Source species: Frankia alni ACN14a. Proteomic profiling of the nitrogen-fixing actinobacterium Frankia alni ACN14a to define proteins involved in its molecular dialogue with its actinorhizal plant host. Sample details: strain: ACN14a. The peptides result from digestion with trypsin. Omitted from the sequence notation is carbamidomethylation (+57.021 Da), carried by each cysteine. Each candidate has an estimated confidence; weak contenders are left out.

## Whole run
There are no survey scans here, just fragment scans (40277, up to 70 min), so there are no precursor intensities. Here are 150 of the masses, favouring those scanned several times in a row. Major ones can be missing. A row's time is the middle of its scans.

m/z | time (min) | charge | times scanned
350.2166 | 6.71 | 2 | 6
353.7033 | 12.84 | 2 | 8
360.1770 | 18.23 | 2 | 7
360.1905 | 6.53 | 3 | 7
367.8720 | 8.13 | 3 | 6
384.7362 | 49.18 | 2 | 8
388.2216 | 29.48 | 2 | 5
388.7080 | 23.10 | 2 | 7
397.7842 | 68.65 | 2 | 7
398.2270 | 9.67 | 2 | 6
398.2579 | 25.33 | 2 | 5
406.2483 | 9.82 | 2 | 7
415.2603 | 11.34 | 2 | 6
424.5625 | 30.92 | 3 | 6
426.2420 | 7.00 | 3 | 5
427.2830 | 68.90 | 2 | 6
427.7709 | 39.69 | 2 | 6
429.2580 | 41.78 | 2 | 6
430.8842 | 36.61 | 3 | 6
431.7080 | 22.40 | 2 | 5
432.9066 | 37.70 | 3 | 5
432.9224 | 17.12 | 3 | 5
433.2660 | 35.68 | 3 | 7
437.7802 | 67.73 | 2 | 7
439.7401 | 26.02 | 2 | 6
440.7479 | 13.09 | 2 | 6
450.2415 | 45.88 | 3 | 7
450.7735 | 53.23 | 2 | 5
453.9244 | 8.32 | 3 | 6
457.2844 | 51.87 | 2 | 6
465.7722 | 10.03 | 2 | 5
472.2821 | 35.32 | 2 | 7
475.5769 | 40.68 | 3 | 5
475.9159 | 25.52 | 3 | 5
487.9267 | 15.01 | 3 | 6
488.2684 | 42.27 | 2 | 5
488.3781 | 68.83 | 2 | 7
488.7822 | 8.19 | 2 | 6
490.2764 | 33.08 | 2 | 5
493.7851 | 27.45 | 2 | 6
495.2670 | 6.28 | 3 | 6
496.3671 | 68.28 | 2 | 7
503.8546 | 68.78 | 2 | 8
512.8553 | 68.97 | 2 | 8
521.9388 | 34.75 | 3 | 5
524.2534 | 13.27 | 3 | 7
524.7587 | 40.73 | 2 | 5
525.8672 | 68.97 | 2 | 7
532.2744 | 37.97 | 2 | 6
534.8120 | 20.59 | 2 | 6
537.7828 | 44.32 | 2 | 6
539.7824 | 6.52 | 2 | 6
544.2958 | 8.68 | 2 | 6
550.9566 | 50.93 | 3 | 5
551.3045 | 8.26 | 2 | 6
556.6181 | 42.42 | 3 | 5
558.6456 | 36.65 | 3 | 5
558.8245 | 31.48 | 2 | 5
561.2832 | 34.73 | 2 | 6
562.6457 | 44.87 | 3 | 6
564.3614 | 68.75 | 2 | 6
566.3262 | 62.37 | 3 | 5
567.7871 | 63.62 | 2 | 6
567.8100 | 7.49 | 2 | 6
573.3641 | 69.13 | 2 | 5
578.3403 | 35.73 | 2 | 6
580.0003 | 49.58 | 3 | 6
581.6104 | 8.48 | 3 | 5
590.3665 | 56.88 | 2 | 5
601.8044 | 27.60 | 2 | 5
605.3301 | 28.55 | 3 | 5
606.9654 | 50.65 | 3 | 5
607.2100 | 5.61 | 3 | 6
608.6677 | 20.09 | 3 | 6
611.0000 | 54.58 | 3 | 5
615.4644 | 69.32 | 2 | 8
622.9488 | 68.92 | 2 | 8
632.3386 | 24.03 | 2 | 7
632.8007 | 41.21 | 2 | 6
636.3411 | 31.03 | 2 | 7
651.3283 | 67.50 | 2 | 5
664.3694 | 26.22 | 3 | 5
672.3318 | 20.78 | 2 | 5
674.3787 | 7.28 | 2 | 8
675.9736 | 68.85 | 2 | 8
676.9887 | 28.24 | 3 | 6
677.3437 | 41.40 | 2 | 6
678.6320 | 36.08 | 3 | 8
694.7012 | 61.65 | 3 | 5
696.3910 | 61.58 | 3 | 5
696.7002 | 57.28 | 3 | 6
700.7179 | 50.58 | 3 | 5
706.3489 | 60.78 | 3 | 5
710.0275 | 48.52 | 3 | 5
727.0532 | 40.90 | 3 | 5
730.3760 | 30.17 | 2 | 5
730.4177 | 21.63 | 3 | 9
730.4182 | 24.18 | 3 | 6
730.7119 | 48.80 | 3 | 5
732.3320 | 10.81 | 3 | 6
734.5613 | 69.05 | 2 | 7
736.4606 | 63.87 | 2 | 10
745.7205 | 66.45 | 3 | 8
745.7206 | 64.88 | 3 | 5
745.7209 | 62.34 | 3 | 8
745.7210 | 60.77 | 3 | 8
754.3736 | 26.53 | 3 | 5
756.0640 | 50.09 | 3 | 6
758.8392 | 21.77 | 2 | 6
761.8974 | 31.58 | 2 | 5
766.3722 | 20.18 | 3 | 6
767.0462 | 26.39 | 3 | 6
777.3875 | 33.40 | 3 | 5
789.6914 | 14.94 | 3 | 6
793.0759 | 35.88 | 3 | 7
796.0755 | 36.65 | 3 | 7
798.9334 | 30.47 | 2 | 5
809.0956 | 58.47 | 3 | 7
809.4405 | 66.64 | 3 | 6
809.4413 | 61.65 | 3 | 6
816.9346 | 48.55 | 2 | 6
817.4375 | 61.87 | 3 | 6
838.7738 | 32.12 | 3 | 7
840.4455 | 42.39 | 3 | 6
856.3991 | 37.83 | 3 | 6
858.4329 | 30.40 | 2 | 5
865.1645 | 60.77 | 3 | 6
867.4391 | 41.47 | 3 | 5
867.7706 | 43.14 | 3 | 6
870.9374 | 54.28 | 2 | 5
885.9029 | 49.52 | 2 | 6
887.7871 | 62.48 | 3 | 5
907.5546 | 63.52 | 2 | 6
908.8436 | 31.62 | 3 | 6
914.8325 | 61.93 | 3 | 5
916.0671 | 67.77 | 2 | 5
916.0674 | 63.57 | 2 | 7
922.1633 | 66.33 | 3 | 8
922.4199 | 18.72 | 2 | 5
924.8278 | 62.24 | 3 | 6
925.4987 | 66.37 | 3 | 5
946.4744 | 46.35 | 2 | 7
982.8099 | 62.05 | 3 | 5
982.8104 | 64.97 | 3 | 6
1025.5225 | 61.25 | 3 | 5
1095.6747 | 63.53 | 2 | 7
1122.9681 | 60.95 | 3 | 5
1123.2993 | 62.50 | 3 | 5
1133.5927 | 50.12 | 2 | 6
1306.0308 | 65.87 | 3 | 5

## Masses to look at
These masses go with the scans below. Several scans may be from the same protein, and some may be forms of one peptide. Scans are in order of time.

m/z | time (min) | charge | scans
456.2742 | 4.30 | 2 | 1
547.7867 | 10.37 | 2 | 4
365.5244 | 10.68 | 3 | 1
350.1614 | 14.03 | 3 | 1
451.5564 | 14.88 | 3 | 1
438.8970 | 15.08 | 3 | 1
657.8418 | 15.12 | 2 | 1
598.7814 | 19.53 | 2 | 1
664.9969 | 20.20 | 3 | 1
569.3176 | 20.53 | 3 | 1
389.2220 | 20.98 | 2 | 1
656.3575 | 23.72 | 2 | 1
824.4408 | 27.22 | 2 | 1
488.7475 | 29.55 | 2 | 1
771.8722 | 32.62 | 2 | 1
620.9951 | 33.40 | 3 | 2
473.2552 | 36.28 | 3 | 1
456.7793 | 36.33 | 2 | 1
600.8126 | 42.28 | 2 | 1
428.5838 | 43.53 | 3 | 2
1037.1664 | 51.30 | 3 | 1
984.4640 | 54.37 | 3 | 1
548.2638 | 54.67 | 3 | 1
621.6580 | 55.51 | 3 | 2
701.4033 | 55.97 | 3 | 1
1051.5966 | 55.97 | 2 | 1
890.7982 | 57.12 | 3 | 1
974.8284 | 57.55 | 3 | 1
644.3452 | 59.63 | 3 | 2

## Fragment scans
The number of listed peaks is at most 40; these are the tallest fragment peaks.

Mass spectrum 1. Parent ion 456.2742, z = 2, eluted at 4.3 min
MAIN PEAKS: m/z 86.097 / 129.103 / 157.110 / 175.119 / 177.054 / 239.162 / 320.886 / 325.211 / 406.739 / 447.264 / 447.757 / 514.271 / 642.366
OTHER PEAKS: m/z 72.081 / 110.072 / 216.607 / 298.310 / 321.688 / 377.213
Top candidate: VGIKHTTR
Assignment confidence: high, 90%
From: sulfate adenylyltransferase (cysN, Q0RNX8)
Peak identities:
y1	175.119
y3	377.213
y4	514.271
y5	642.366
y5++	321.688
y7++	406.739
y1-H2O	157.110
a2	129.103
parent-H2O++	447.264
parent-NH3++	447.757
V immonium	72.081
L/I immonium	86.097
H immonium	110.072

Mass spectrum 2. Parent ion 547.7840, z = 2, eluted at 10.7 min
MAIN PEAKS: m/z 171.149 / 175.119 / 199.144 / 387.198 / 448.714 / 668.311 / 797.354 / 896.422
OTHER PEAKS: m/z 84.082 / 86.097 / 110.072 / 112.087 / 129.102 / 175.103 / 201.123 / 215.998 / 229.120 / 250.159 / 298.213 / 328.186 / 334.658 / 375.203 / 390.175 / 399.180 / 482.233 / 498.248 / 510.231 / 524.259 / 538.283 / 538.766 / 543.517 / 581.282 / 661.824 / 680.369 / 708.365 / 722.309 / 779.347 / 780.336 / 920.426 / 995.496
Top candidate: VVVESGHPDR
Assignment confidence: very high, 99%
From: FHA domain-containing protein (FRAAL6296, Q0RCA8)
Peak identities:
y1	175.119
y3	387.198
y4	524.259
y5	581.282
y6	668.311
y6++	334.658
y7	797.354
y7++	399.180
y8	896.422
y8++	448.714
y9	995.496
y9++	498.248
b2	199.144
b3	298.213
b7	708.365
y7-H2O	779.347
y7-H2O++	390.175
a2	171.149
a7	680.369
VE-CO internal	201.123
VE internal	229.120
VVE internal	328.186
H immonium	110.072
R-NH3 immonium	112.087

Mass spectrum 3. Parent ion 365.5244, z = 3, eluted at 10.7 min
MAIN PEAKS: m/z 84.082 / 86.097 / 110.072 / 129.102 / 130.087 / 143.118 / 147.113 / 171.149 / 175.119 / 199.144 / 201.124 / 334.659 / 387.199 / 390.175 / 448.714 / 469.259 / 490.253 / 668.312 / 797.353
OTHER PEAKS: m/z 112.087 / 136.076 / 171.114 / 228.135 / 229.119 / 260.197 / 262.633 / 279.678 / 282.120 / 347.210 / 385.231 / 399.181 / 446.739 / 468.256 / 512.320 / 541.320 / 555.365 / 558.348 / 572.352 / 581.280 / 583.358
The same neutral mass as scan 2, in a different charge state and at about the same time. The peaks in common include that scan's y1, y3, y5, y6, y6++, y7, y7++ and y8++.
Top candidate: VVVESGHPDR
Assignment confidence: very high, 99%
From: FHA domain-containing protein (FRAAL6296, Q0RCA8)
Peak identities:
y1	175.119
y3	387.199
y4++	262.633
y5	581.280
y6	668.312
y6++	334.659
y7	797.353
y7++	399.181
y8++	448.714
b2	199.144
y7-H2O++	390.175
a2	171.149
VE-CO internal	201.124
VE internal	229.119
SGH internal	282.120
H immonium	110.072
R-NH3 immonium	112.087

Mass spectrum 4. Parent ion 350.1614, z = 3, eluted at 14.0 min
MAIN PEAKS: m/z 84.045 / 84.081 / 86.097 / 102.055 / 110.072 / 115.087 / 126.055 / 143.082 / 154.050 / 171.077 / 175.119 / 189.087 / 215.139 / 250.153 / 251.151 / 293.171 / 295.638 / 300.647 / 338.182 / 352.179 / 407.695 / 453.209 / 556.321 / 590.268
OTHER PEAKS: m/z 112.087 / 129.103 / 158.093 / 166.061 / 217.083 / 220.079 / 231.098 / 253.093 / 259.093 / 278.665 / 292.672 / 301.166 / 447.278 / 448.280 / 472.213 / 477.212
Top candidate: SEELHDYR
Assignment confidence: very high, 99%
From: sulfate adenylyltransferase (cysN, Q0RNX8)
Peak identities:
y1	175.119
y2	338.182
y3	453.209
y4	590.268
y4++	295.638
y5++	352.179
b2	217.083
y1-NH3	158.093
y6-H2O++	407.695
y7-H2O++	472.213
a2	189.087
EE-CO internal	231.098
LH internal	251.151
HD internal	253.093
EE internal	259.093
E-H2O immonium	84.045
L/I immonium	86.097
E immonium	102.055
H immonium	110.072
R-NH3 immonium	112.087

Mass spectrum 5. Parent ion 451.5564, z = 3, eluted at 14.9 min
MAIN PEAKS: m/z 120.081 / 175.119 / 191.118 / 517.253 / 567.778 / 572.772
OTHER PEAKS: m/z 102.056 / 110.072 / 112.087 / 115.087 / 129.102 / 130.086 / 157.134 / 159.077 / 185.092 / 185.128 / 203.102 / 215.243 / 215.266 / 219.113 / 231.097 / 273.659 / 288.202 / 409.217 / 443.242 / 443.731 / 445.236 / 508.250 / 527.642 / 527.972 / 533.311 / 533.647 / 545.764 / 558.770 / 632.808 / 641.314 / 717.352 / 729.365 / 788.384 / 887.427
Top candidate: AFTESAAENTRR
Assignment confidence: very high, 99%
From: Anthranilate synthase component I (trpE, Q0RGU4)
Peak identities:
y1	175.119
y4++	273.659
y7++	409.217
y9++	517.253
y10++	567.778
y11++	641.314
b2	219.113
y6-NH3	729.365
y8-NH3	887.427
y8-H2O++	443.731
y9-H2O++	508.250
y10-H2O++	558.770
a2	191.118
SA internal	159.077
TE-CO internal	203.102
TE internal	231.097
E immonium	102.056
R-NH3 immonium	112.087
F immonium	120.081

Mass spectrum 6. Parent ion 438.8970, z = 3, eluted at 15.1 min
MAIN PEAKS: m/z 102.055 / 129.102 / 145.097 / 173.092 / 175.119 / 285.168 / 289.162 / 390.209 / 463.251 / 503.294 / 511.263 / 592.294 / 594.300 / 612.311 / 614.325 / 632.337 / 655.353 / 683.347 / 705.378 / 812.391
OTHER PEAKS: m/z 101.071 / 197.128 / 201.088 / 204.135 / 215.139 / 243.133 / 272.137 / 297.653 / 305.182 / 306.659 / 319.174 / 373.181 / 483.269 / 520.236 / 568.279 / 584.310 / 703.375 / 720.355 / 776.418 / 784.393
Top candidate: AGRPETAEITNR
Assignment confidence: very high, 99%
From: FHA domain-containing protein (FRAAL6296, Q0RCA8)
Peak identities:
y1	175.119
y2	289.162
y3	390.209
y4	503.294
y5	632.337
y6	703.375
b3	285.168
b5	511.263
b6	612.311
b6++	306.659
b7	683.347
b8	812.391
y2-NH3	272.137
y3-NH3	373.181
y5-H2O	614.325
b6-H2O	594.300
b6-H2O++	297.653
a2	101.071
a5	483.269
a7	655.353
a8	784.393
TA-CO internal	145.097
TA internal	173.092
IT-H2O internal	197.128
AE internal	201.088
IT internal	215.139
EI internal	243.133
E immonium	102.055

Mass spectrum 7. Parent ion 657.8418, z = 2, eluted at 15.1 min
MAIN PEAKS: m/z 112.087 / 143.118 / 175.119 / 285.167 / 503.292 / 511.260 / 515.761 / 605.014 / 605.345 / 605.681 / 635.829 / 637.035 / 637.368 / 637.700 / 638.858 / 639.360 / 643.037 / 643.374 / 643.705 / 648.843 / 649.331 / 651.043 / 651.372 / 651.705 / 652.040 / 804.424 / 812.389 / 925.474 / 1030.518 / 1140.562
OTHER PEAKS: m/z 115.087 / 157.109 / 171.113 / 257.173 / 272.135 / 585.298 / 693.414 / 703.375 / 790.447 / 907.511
Same neutral mass as scan 6, in a different charge state and at about the same time. Recurring here: that scan's b3, b5, b8, y1, y4 and y6.
Top candidate: AGRPETAEITNR
Assignment confidence: very high, 99%
From: FHA domain-containing protein (FRAAL6296, Q0RCA8)
Peak identities:
y1	175.119
y4	503.292
y6	703.375
y7	804.424
y9	1030.518
y9++	515.761
b3	285.167
b5	511.260
b8	812.389
b9	925.474
b11	1140.562
y1-H2O	157.109
y2-NH3	272.135
y10-NH3++	585.298
a3	257.173
parent-H2O++	648.843
parent-NH3++	649.331
R-NH3 immonium	112.087

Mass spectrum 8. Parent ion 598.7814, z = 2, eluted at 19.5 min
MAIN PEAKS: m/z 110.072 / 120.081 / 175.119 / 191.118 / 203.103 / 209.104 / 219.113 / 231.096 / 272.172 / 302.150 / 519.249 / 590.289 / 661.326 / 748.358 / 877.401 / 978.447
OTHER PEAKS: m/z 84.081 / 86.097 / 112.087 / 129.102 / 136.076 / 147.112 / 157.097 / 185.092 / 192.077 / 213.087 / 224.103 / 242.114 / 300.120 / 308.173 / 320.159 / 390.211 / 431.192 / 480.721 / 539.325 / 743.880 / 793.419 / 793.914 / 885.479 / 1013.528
Top candidate: AFTESAAENTR
Assignment confidence: very high, 99%
From: Anthranilate synthase component I (trpE, Q0RGU4)
Peak identities:
y1	175.119
y3	390.211
y4	519.249
y5	590.289
y6	661.326
y7	748.358
y8	877.401
y9	978.447
b2	219.113
b3	320.159
y9-H2O++	480.721
b3-H2O	302.150
b4-H2O	431.192
a2	191.118
TE-CO internal	203.103
TE-H2O internal	213.087
TE internal	231.096
R-NH3 immonium	112.087
F immonium	120.081

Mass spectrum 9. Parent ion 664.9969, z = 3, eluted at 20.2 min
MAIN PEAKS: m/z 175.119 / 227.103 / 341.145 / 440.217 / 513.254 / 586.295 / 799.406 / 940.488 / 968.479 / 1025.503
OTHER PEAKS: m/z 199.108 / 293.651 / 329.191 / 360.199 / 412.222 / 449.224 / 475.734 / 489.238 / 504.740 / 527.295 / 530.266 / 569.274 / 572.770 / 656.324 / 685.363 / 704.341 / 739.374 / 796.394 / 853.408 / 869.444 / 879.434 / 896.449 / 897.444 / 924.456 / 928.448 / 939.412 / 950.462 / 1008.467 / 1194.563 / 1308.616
Top candidate: ATRPTPDGTAPENVPEQGR
Assignment confidence: very high, 99%
From: Histidine kinase/HSP90-like ATPase domain-containing protein (FRAAL6723, Q0RB42)
Peak identities:
y1	175.119
y3	360.199
y4	489.238
y5	586.295
y5++	293.651
y6	685.363
y7	799.406
y8	928.448
y9	1025.503
y9++	513.254
b3	329.191
b5	527.295
b7	739.374
b8	796.394
b9	897.444
b9++	449.224
b10	968.479
b13	1308.616
b14++	704.341
y9-NH3	1008.467
y9-NH3++	504.740
b9-H2O	879.434
b9-H2O++	440.217
b10-H2O	950.462
b10-H2O++	475.734
a9	869.444
a10	940.488
PT internal	199.108
PE internal	227.103
PEN internal	341.145

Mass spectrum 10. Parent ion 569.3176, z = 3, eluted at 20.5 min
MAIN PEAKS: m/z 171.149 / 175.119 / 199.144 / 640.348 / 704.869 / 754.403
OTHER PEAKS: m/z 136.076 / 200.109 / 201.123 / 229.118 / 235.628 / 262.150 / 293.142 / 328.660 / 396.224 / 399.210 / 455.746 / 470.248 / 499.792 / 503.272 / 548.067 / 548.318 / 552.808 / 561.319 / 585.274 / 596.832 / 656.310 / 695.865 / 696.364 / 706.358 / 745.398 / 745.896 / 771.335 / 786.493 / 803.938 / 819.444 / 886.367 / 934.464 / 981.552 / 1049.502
Relative to scan 2, this peptide measures about 611.38 Da heavier. The peaks in common include scan 2's b2 and y1. Shifted by that mass, divided by the ion's charge: scan 2's y6++ to 640.348 (y12++ here), y7++ to 704.869 (y13++ here), y8++ to 754.403 (y14++ here), y9++ to 803.938 (y15++ here).
Top candidate: VVVESGHPDRTGVVVR
Assignment confidence: very high, 99%
From: FHA domain-containing protein (FRAAL6296, Q0RCA8)
Peak identities:
y1	175.119
y7	786.493
y9++	499.792
y11++	596.832
y12++	640.348
y13++	704.869
y13+++	470.248
y14++	754.403
y14+++	503.272
y15++	803.938
b2	199.144
y9-NH3	981.552
y13-H2O++	695.865
y14-H2O++	745.398
y14-NH3++	745.896
a2	171.149
VE-CO internal	201.123
VE internal	229.118
y13-H2O++ isotope	696.364

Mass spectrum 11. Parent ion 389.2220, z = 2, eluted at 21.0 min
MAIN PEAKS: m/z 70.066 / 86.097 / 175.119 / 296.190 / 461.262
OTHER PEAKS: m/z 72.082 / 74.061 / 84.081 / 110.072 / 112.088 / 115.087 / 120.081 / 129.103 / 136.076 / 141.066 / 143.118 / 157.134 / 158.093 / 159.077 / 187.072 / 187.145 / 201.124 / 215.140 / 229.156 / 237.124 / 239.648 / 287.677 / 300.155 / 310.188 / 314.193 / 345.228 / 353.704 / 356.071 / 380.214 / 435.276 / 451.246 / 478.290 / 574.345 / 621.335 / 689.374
Top candidate: unassigned

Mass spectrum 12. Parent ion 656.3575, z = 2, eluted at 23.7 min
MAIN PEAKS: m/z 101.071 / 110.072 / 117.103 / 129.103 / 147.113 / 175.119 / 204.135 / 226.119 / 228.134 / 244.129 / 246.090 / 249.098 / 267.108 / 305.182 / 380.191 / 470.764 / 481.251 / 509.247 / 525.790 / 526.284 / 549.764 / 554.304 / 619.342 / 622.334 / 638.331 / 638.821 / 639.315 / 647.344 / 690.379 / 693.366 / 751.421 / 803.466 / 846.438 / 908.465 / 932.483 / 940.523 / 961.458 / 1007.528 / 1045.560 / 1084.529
Top candidate: GSVQHLASQVTGK
Assignment confidence: very high, 99%
From: Anthranilate synthase component I (trpE, Q0RGU4)
Peak identities:
y1	147.113
y2	204.135
y3	305.182
y6	619.342
y7	690.379
y8	803.466
y9	940.523
y9++	470.764
b3	244.129
b5	509.247
b6	622.334
b7	693.366
b9	908.465
b10	1007.528
y1-H2O	129.103
y10-H2O++	525.790
y10-NH3++	526.284
b3-H2O	226.119
a5	481.251
parent-H2O++	647.344
VQ internal	228.134
Q immonium	101.071
H immonium	110.072

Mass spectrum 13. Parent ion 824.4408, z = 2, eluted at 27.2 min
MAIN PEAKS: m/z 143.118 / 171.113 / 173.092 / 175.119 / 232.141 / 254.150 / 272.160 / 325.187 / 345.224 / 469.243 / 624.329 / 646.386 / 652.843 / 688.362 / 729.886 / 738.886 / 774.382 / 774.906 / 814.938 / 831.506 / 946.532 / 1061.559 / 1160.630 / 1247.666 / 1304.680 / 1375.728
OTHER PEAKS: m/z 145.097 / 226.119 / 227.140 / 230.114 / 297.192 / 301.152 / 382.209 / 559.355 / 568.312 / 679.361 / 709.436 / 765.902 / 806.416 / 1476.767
Top candidate: VATAGSVDDGKSTLIGR with an M+1 precursor
Assignment confidence: very high, 99%
From: sulfate adenylyltransferase (cysN, Q0RNX8)
Peak identities:
y1	175.119
y2	232.141
y3	345.224
y5	559.355
y6	646.386
y8	831.506
y9	946.532
y10	1061.559
y11	1160.630
y12	1247.666
y12++	624.329
y13	1304.680
y13++	652.843
y14	1375.728
y14++	688.362
y15	1476.767
y15++	738.886
b2	171.113
b3	272.160
y14-H2O++	679.361
y15-H2O++	729.886
b3-H2O	254.150
b4-H2O	325.187
b5-H2O	382.209
b6-H2O	469.243
b7-H2O	568.312
a2	143.118
parent-H2O++	814.938
AT-CO internal	145.097
AT internal	173.092
TAG internal	230.114
DGK internal	301.152

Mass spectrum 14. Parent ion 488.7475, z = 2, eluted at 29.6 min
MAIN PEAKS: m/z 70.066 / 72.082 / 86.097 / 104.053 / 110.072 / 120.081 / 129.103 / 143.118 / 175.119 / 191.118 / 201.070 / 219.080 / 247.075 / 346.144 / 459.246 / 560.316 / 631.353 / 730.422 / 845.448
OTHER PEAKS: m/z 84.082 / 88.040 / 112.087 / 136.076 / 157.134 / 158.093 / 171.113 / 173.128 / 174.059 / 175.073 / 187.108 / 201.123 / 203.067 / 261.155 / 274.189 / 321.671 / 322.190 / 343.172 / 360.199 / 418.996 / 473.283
Top candidate: unidentified

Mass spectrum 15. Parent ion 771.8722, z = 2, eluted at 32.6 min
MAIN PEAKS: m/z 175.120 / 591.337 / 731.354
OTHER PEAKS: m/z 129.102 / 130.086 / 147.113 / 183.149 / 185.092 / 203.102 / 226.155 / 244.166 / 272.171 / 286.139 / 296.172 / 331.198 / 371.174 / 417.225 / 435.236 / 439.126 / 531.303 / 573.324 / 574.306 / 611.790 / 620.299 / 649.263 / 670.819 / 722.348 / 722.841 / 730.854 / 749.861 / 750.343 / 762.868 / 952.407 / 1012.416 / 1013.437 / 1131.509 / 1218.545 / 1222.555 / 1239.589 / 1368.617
Top candidate: TTTPLCYDPYRR
Assignment confidence: high, 90%
From: sulfate adenylyltransferase (cysN, Q0RNX8)
Peak identities:
y1	175.120
y4	591.337
y9	1239.589
y9++	620.299
y10++	670.819
b2	203.102
b8	952.407
b11	1368.617
y4-H2O	573.324
y4-NH3	574.306
y7-NH3	1012.416
y9-NH3	1222.555
y9-NH3++	611.790
b2-H2O	185.092
b3-H2O	286.139
parent-H2O++	762.868
PLC internal	371.174
PYR internal	417.225
CYD internal	439.126
PLCYD internal	649.263

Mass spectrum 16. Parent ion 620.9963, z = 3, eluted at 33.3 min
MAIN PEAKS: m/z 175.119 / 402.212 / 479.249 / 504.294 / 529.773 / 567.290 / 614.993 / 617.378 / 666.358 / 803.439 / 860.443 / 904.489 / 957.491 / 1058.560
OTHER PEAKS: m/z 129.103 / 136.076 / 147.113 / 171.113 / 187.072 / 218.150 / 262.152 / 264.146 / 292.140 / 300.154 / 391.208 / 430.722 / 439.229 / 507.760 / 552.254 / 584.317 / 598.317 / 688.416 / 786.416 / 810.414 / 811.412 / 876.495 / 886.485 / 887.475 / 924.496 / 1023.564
Top candidate: RSFILADTPGHVQYTR
Assignment confidence: very high, 99%
From: sulfate adenylyltransferase (cysN, Q0RNX8)
Peak identities:
y1	175.119
y3	439.229
y4	567.290
y5	666.358
y6++	402.212
y7	860.443
y7++	430.722
y8	957.491
y8++	479.249
y9++	529.773
b3	391.208
b4	504.294
b5	617.378
b6	688.416
b7	803.439
b8	904.489
b10	1058.560
b11++	598.317
b7-NH3	786.416
b8-H2O	886.485
a8	876.495
parent-H2O+++	614.993
AD internal	187.072
PGH internal	292.140
LAD internal	300.154
Y immonium	136.076

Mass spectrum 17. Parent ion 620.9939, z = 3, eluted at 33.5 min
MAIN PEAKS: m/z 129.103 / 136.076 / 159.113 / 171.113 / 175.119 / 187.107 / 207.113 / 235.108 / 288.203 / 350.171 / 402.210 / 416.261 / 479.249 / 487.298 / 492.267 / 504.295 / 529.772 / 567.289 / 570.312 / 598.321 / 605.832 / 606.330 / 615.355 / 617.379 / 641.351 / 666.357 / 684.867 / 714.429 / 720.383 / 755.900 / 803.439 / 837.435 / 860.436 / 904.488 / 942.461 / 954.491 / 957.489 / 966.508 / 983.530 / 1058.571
The same precursor as scan 16 and at about the same time. Recurring here: scan 16's y1, y4, y5, y6++, y7, y8, y8++ and y9++.
Top candidate: RSFILADTPGHVQYTR
Assignment confidence: very high, 99%
From: sulfate adenylyltransferase (cysN, Q0RNX8)
Peak identities:
y1	175.119
y4	567.289
y5	666.357
y6++	402.210
y7	860.436
y8	957.489
y8++	479.249
y9++	529.772
b4	504.295
b5	617.379
b7	803.439
b8	904.488
b10	1058.571
b11++	598.321
b9-H2O	983.530
b9-H2O++	492.267
SF-CO internal	207.113
SF internal	235.108
Y immonium	136.076

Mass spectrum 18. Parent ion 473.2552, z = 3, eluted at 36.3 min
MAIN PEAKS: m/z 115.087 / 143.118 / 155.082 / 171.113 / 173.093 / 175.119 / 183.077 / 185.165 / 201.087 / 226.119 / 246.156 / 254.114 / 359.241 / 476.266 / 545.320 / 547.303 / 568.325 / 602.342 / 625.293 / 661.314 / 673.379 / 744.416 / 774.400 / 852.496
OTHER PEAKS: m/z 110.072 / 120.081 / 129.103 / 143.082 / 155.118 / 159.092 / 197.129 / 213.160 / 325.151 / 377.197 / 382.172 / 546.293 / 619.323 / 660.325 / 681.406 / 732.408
Top candidate: VKTSEDPLAVMAR with an M+1 precursor
Assignment confidence: very high, 99%
From: Anthranilate synthase component I (trpE, Q0RGU4)
Peak identities:
y1	175.119
y2	246.156
y3	377.197
y4	476.266
y5	547.303
b6	660.325

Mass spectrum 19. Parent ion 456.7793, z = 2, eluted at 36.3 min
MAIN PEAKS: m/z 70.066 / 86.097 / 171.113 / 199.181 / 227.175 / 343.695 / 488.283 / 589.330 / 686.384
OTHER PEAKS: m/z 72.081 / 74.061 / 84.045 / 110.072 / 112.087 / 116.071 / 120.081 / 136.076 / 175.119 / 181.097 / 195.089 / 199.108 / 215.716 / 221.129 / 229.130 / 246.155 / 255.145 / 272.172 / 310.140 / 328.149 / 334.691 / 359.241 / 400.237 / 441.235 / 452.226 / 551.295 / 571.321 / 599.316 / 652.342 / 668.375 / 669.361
Top candidate: LLPTEIAR
Assignment confidence: very high, 99%
From: FHA domain-containing protein (FRAAL6296, Q0RCA8)
Peak identities:
y1	175.119
y2	246.155
y3	359.241
y4	488.283
y5	589.330
y6	686.384
y6++	343.695
y7++	400.237
b2	227.175
y2-NH3	229.130
y5-H2O	571.321
y6-H2O	668.375
y6-NH3	669.361
y6-H2O++	334.691
a2	199.181
PT-CO internal	171.113
PT-H2O internal	181.097
PT internal	199.108
PTE-H2O internal	310.140
PTE internal	328.149
LPTE internal	441.235
P immonium	70.066
T immonium	74.061
E-H2O immonium	84.045
L/I immonium	86.097
R-NH3 immonium	112.087

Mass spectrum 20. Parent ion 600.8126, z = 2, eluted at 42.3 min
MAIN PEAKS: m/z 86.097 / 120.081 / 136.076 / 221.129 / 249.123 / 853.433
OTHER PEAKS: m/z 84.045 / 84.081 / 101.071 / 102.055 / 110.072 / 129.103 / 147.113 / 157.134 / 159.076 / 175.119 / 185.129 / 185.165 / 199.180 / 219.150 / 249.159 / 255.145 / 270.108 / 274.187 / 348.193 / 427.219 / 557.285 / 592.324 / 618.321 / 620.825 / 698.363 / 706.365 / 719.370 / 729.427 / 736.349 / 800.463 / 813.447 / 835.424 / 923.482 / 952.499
Top candidate: TFVFNSHLHV
Assignment confidence: very high, 99%
From: FHA domain-containing protein (FRAAL6296, Q0RCA8)
Peak identities:
y2	255.145
y5	592.324
y6	706.365
y7	853.433
y7++	427.219
y8	952.499
b2	249.123
b3	348.193
y7-H2O	835.424
a2	221.129
L/I immonium	86.097
H immonium	110.072
F immonium	120.081

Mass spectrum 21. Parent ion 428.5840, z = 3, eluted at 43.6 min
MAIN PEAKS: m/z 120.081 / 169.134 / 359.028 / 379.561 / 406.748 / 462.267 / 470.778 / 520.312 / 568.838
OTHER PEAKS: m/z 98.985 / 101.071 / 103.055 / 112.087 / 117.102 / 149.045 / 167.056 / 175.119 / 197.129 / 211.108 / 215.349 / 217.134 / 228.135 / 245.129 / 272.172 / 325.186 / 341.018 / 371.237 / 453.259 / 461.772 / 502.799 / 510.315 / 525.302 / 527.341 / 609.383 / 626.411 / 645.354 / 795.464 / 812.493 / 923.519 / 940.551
Top candidate: FPVQWVVRPR
Assignment confidence: very high, 99%
From: sulfate adenylyltransferase (cysN, Q0RNX8)
Peak identities:
y1	175.119
y2	272.172
y4	527.341
y5	626.411
y6	812.493
y6++	406.748
y7	940.551
y7++	470.778
y8++	520.312
y9++	568.838
y9+++	379.561
b2	245.129
y4-NH3	510.315
y5-NH3	609.383
y6-NH3	795.464
y7-NH3	923.519
y7-NH3++	462.267
a2	217.134
PV-CO internal	169.134
PV internal	197.129
VQ internal	228.135
PVQ internal	325.186
Q immonium	101.071
R-NH3 immonium	112.087
F immonium	120.081

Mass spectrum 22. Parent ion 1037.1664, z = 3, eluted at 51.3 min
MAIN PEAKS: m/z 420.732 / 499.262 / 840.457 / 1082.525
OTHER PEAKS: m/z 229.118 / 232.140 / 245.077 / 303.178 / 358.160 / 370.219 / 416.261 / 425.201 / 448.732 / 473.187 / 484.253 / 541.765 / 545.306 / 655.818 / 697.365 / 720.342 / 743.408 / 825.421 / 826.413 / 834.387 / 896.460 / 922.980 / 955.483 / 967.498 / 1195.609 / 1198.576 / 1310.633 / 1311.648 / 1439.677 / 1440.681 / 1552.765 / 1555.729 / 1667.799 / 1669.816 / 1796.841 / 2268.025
Top candidate: RAAAEPTQAADLDELDELNEDPPTELAGR with an M+2 precursor
Assignment confidence: very high, 99%
From: FHA domain-containing protein (FRAAL6296, Q0RCA8)
Peak identities:
y2	232.140
y3	303.178
y4	416.261
y5	545.306
y7	743.408
y8	840.457
y8++	420.732
y9	955.483
y11	1198.576
y12	1311.648
y13	1440.681
y14	1555.729
b4	370.219
b5	499.262
b7	697.365
b8	825.421
b9	896.460
b9++	448.732
b10	967.498
b10++	484.253
b11	1082.525
b11++	541.765
b12	1195.609
b13	1310.633
b13++	655.818
b14	1439.677
b14++	720.342
b15	1552.765
b16	1667.799
b16++	834.387
b17	1796.841
b21	2268.025
DL internal	229.118
DE internal	245.077
LDE internal	358.160
PPTE internal	425.201
DLDE internal	473.187

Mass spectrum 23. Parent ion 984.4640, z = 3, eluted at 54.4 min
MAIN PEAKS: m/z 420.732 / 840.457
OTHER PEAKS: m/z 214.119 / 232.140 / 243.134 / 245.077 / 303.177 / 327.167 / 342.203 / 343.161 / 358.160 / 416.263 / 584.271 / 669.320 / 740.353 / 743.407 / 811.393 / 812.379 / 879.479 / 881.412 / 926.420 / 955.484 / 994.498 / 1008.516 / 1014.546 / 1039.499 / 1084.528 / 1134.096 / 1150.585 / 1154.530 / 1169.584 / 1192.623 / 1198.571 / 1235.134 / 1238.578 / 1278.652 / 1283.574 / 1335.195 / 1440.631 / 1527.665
Top candidate: AAAEPTQAADLDELDELNEDPPTELAGR
Assignment confidence: very high, 99%
From: FHA domain-containing protein (FRAAL6296, Q0RCA8)
Peak identities:
y2	232.140
y3	303.177
y4	416.263
y7	743.407
y8	840.457
y8++	420.732
y9	955.484
y10	1084.528
y11	1198.571
b3	214.119
b4	343.161
b7	669.320
b8	740.353
b9	811.393
b10	926.420
b11	1039.499
b12	1154.530
b13	1283.574
EL internal	243.134
DE internal	245.077
PTQ internal	327.167
LDE internal	358.160
PTQAAD internal	584.271

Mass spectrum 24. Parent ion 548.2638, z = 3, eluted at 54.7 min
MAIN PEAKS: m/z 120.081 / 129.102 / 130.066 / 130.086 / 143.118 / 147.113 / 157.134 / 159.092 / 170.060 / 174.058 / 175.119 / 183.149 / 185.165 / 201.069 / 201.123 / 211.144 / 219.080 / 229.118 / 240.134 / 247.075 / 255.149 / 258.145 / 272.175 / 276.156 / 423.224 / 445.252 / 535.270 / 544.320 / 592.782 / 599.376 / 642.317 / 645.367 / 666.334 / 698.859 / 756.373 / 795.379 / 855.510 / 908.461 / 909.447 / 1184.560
Top candidate: MDLVDFDREVFEK
Assignment confidence: very high, 99%
From: sulfate adenylyltransferase (cysN, Q0RNX8)
Peak identities:
y1	147.113
y2	276.156
y3	423.224
y8++	535.270
y9	1184.560
y9++	592.782
y10++	642.317
y11++	698.859
y12++	756.373
b2	247.075
y1-H2O	129.102
y1-NH3	130.086
y2-H2O	258.145
y2-NH3++	130.066
a2	219.080
DL-CO internal	201.123
DL internal	229.118
F immonium	120.081

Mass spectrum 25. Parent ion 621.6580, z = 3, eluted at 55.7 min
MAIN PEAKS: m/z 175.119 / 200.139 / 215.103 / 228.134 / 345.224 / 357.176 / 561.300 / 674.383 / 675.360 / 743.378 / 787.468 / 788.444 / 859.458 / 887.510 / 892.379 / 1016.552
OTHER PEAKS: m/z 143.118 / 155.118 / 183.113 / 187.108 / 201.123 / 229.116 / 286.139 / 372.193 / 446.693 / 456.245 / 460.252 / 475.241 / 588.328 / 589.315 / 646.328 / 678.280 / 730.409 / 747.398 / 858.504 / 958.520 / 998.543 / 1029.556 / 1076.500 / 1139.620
Top candidate: ERGDGYVDLALLTDGLR
Assignment confidence: very high, 99%
From: sulfate adenylyltransferase (cysN, Q0RNX8)
Peak identities:
y1	175.119
y3	345.224
y4	460.252
y5	561.300
y6	674.383
y7	787.468
y8	858.504
b6	678.280
b8	892.379
b8++	446.693
b10	1076.500
DGL internal	286.139

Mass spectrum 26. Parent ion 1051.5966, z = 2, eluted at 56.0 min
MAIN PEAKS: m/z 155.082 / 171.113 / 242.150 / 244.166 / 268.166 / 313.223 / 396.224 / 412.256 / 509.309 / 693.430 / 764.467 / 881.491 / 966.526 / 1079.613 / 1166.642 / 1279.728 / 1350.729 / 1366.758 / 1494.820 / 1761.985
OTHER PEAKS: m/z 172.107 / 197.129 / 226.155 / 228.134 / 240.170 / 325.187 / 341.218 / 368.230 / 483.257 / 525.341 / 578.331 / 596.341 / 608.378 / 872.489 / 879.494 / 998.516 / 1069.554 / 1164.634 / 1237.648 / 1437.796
Top candidate: IGAVPGIGASLSLSDAPALPAPK
Assignment confidence: very high, 99%
From: FHA domain-containing protein (FRAAL6296, Q0RCA8)
Peak identities:
y2	244.166
y4	412.256
y5	525.341
y7	693.430
y8	764.467
y9	879.494
y10	966.526
y11	1079.613
y12	1166.642
y13	1279.728
y14	1366.758
y15	1437.796
y16	1494.820
y19	1761.985
y19++	881.491
b2	171.113
b3	242.150
b4	341.218
b7	608.378
y2-H2O	226.155
y19-H2O++	872.489
a4	313.223
PG internal	155.082
VP internal	197.129
GAV internal	228.134
AVP internal	268.166
GAVP internal	325.187
PGIGA internal	396.224
PGIGAS internal	483.257

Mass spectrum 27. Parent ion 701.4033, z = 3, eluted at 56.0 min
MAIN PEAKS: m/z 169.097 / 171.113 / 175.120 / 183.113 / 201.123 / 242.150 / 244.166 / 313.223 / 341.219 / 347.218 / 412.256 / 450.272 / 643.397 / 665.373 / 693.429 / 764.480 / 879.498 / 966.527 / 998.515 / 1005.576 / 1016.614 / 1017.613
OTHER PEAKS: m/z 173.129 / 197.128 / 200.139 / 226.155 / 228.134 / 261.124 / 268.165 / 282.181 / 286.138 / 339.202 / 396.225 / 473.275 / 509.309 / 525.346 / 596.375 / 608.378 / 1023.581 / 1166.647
The same neutral mass as scan 26, in a different charge state and at about the same time. The peaks in common include scan 26's b4, b7, y2, y4, y7, y9, y10 and y12.
Top candidate: IGAVPGIGASLSLSDAPALPAPK
Assignment confidence: very high, 99%
From: FHA domain-containing protein (FRAAL6296, Q0RCA8)
Peak identities:
y2	244.166
y4	412.256
y6	596.375
y7	693.429
y7++	347.218
y9	879.498
y10	966.527
y12	1166.647
b2	171.113
b3	242.150
b4	341.219
b7	608.378
b12	1023.581
y2-H2O	226.155
b12-H2O	1005.576
a4	313.223
AP internal	169.097
SL-CO internal	173.129
SL-H2O internal	183.113
VP internal	197.128
SL internal	201.123
GAV internal	228.134
AVP internal	268.165
PAL internal	282.181
PGIGA internal	396.225
PALPA internal	450.272

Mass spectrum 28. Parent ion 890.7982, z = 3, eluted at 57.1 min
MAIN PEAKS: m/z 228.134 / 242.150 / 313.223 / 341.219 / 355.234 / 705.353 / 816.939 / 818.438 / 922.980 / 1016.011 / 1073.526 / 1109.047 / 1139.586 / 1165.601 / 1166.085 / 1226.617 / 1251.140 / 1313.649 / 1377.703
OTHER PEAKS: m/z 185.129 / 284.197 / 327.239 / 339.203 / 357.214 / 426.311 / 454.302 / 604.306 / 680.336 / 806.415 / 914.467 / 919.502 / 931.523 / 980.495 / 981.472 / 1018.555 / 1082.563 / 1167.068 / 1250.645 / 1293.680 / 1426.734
Top candidate: VAGLLADADPDRVPDFSLLTTVNDR
Assignment confidence: very high, 99%
From: FHA domain-containing protein (FRAAL6296, Q0RCA8)
Peak identities:
y5	604.306
y6	705.353
y7	818.438
y8	931.523
y9	1018.555
y12	1377.703
y14++	816.939
y16++	922.980
y17++	980.495
y18++	1016.011
y19++	1073.526
y20++	1109.047
y23++	1250.645
b3	228.134
b4	341.219
b5	454.302
b13	1293.680
y16-NH3++	914.467
a4	313.223
a5	426.311
LA internal	185.129
AGL internal	242.150
GLL internal	284.197
AGLL internal	355.234
PDRVPD internal	680.336
y23++ isotope	1251.140

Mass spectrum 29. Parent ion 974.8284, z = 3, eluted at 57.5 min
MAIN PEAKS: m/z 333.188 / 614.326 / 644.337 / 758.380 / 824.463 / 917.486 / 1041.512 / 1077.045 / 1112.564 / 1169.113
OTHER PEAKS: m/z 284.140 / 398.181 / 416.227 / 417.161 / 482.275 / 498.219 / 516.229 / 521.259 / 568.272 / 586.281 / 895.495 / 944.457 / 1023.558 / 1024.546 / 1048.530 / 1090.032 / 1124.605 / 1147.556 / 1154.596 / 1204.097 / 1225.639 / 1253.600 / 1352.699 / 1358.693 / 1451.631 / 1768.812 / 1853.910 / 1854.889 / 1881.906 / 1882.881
Top candidate: ASADQLLAGFDPLRDPMTGAAPIPTPGSR
Assignment confidence: high, 90%
From: FHA domain-containing protein (FRAAL6296, Q0RCA8)
Peak identities:
y4	416.227
y6	614.326
y8	824.463
y9	895.495
y11	1023.558
y12	1124.605
y14	1352.699
y18++	917.486
y20++	1048.530
y21++	1077.045
y22++	1112.564
y23++	1169.113
y24++	1225.639
b6	586.281
b6-H2O	568.272
b18-H2O	1881.906
b22-NH3++	1090.032
DPLR internal	482.275

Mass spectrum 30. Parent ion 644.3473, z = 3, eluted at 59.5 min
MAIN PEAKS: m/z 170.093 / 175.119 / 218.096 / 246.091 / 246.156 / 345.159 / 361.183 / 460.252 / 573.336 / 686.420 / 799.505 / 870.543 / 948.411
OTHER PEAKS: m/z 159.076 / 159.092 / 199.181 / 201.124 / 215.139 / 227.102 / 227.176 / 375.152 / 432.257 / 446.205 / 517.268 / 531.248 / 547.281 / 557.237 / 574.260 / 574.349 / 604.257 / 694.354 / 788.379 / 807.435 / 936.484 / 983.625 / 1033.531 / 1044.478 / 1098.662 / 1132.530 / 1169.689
Top candidate: NMVTGASTADLALLLVDAR
Assignment confidence: very high, 99%
From: sulfate adenylyltransferase (cysN, Q0RNX8)
Peak identities:
y1	175.119
y2	246.156
y3	361.183
y4	460.252
y5	573.336
y6	686.420
y7	799.505
y8	870.543
y9	983.625
y10	1098.662
y11	1169.689
b2	246.091
b3	345.159
b4	446.205
b6	574.260
b10	948.411
b12	1132.530
b6-NH3	557.237
a2	218.096
TG internal	159.076
LL-CO internal	199.181
VT internal	201.124
LL internal	227.176
STAD internal	375.152
Probably co-isolated: VAWTAEELPELFDSAVR [z=3] - y4 432.257, y5 547.281, y6 694.354, y7 807.435, y8 936.484, y9 1033.531

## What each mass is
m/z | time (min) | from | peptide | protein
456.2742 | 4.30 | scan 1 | VGIKHTTR | cysN
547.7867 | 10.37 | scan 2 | VVVESGHPDR | FHA domain-containing protein (Q0RCA8)
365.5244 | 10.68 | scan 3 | VVVESGHPDR | FHA domain-containing protein (Q0RCA8)
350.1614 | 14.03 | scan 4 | SEELHDYR | cysN
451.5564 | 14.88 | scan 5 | AFTESAAENTRR | trpE
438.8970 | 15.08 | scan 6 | AGRPETAEITNR | FHA domain-containing protein (Q0RCA8)
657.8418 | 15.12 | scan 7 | AGRPETAEITNR | FHA domain-containing protein (Q0RCA8)
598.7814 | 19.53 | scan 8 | AFTESAAENTR | trpE
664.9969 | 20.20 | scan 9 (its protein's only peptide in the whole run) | ATRPTPDGTAPENVPEQGR | Histidine kinase/HSP90-like ATPase domain-containing protein (Q0RB42) (rests on one peptide)
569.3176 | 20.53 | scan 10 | VVVESGHPDRTGVVVR | FHA domain-containing protein (Q0RCA8)
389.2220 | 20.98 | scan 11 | not assigned | -
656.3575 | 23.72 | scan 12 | GSVQHLASQVTGK | trpE
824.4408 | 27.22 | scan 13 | VATAGSVDDGKSTLIGR with an M+1 precursor | cysN
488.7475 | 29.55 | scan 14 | not assigned | -
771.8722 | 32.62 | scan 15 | TTTPLCYDPYRR | cysN
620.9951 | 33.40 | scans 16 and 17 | RSFILADTPGHVQYTR | cysN
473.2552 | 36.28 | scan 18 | VKTSEDPLAVMAR with an M+1 precursor | trpE
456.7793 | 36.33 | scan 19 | LLPTEIAR | FHA domain-containing protein (Q0RCA8)
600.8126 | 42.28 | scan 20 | TFVFNSHLHV | FHA domain-containing protein (Q0RCA8)
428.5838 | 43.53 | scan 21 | FPVQWVVRPR | cysN
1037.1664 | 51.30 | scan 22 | RAAAEPTQAADLDELDELNEDPPTELAGR with an M+2 precursor | FHA domain-containing protein (Q0RCA8)
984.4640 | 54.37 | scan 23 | AAAEPTQAADLDELDELNEDPPTELAGR | FHA domain-containing protein (Q0RCA8)
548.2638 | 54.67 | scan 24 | MDLVDFDREVFEK | cysN
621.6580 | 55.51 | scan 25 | ERGDGYVDLALLTDGLR | cysN
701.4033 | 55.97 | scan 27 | IGAVPGIGASLSLSDAPALPAPK | FHA domain-containing protein (Q0RCA8)
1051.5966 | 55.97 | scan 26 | IGAVPGIGASLSLSDAPALPAPK | FHA domain-containing protein (Q0RCA8)
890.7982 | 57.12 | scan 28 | VAGLLADADPDRVPDFSLLTTVNDR | FHA domain-containing protein (Q0RCA8)
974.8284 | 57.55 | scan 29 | ASADQLLAGFDPLRDPMTGAAPIPTPGSR | FHA domain-containing protein (Q0RCA8)
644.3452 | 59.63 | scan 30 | NMVTGASTADLALLLVDAR | cysN

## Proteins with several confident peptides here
- Scans 1, 4, 13, 15, 16, 17, 21, 24, 25 and 30: 9 peptides of sulfate adenylyltransferase (cysN, Q0RNX8). These scans cover residues 7-23, 45-61, 82-116, 145-157, 222-239, 333-340 and 379-390 of its 414 residues.
- Scans 2, 3, 6, 7, 10, 19, 20, 22, 23, 26, 27, 28 and 29: 10 peptides of FHA domain-containing protein (FRAAL6296, Q0RCA8). These scans cover residues 24-39, 49-60, 87-111, 144-151, 180-231, 257-285 and 518-527 of its 527 residues.
- Scans 5, 8, 12 and 18: 4 peptides of Anthranilate synthase component I (trpE, Q0RGU4). These scans cover residues 11-23, 261-272 and 318-330 of its 445 residues.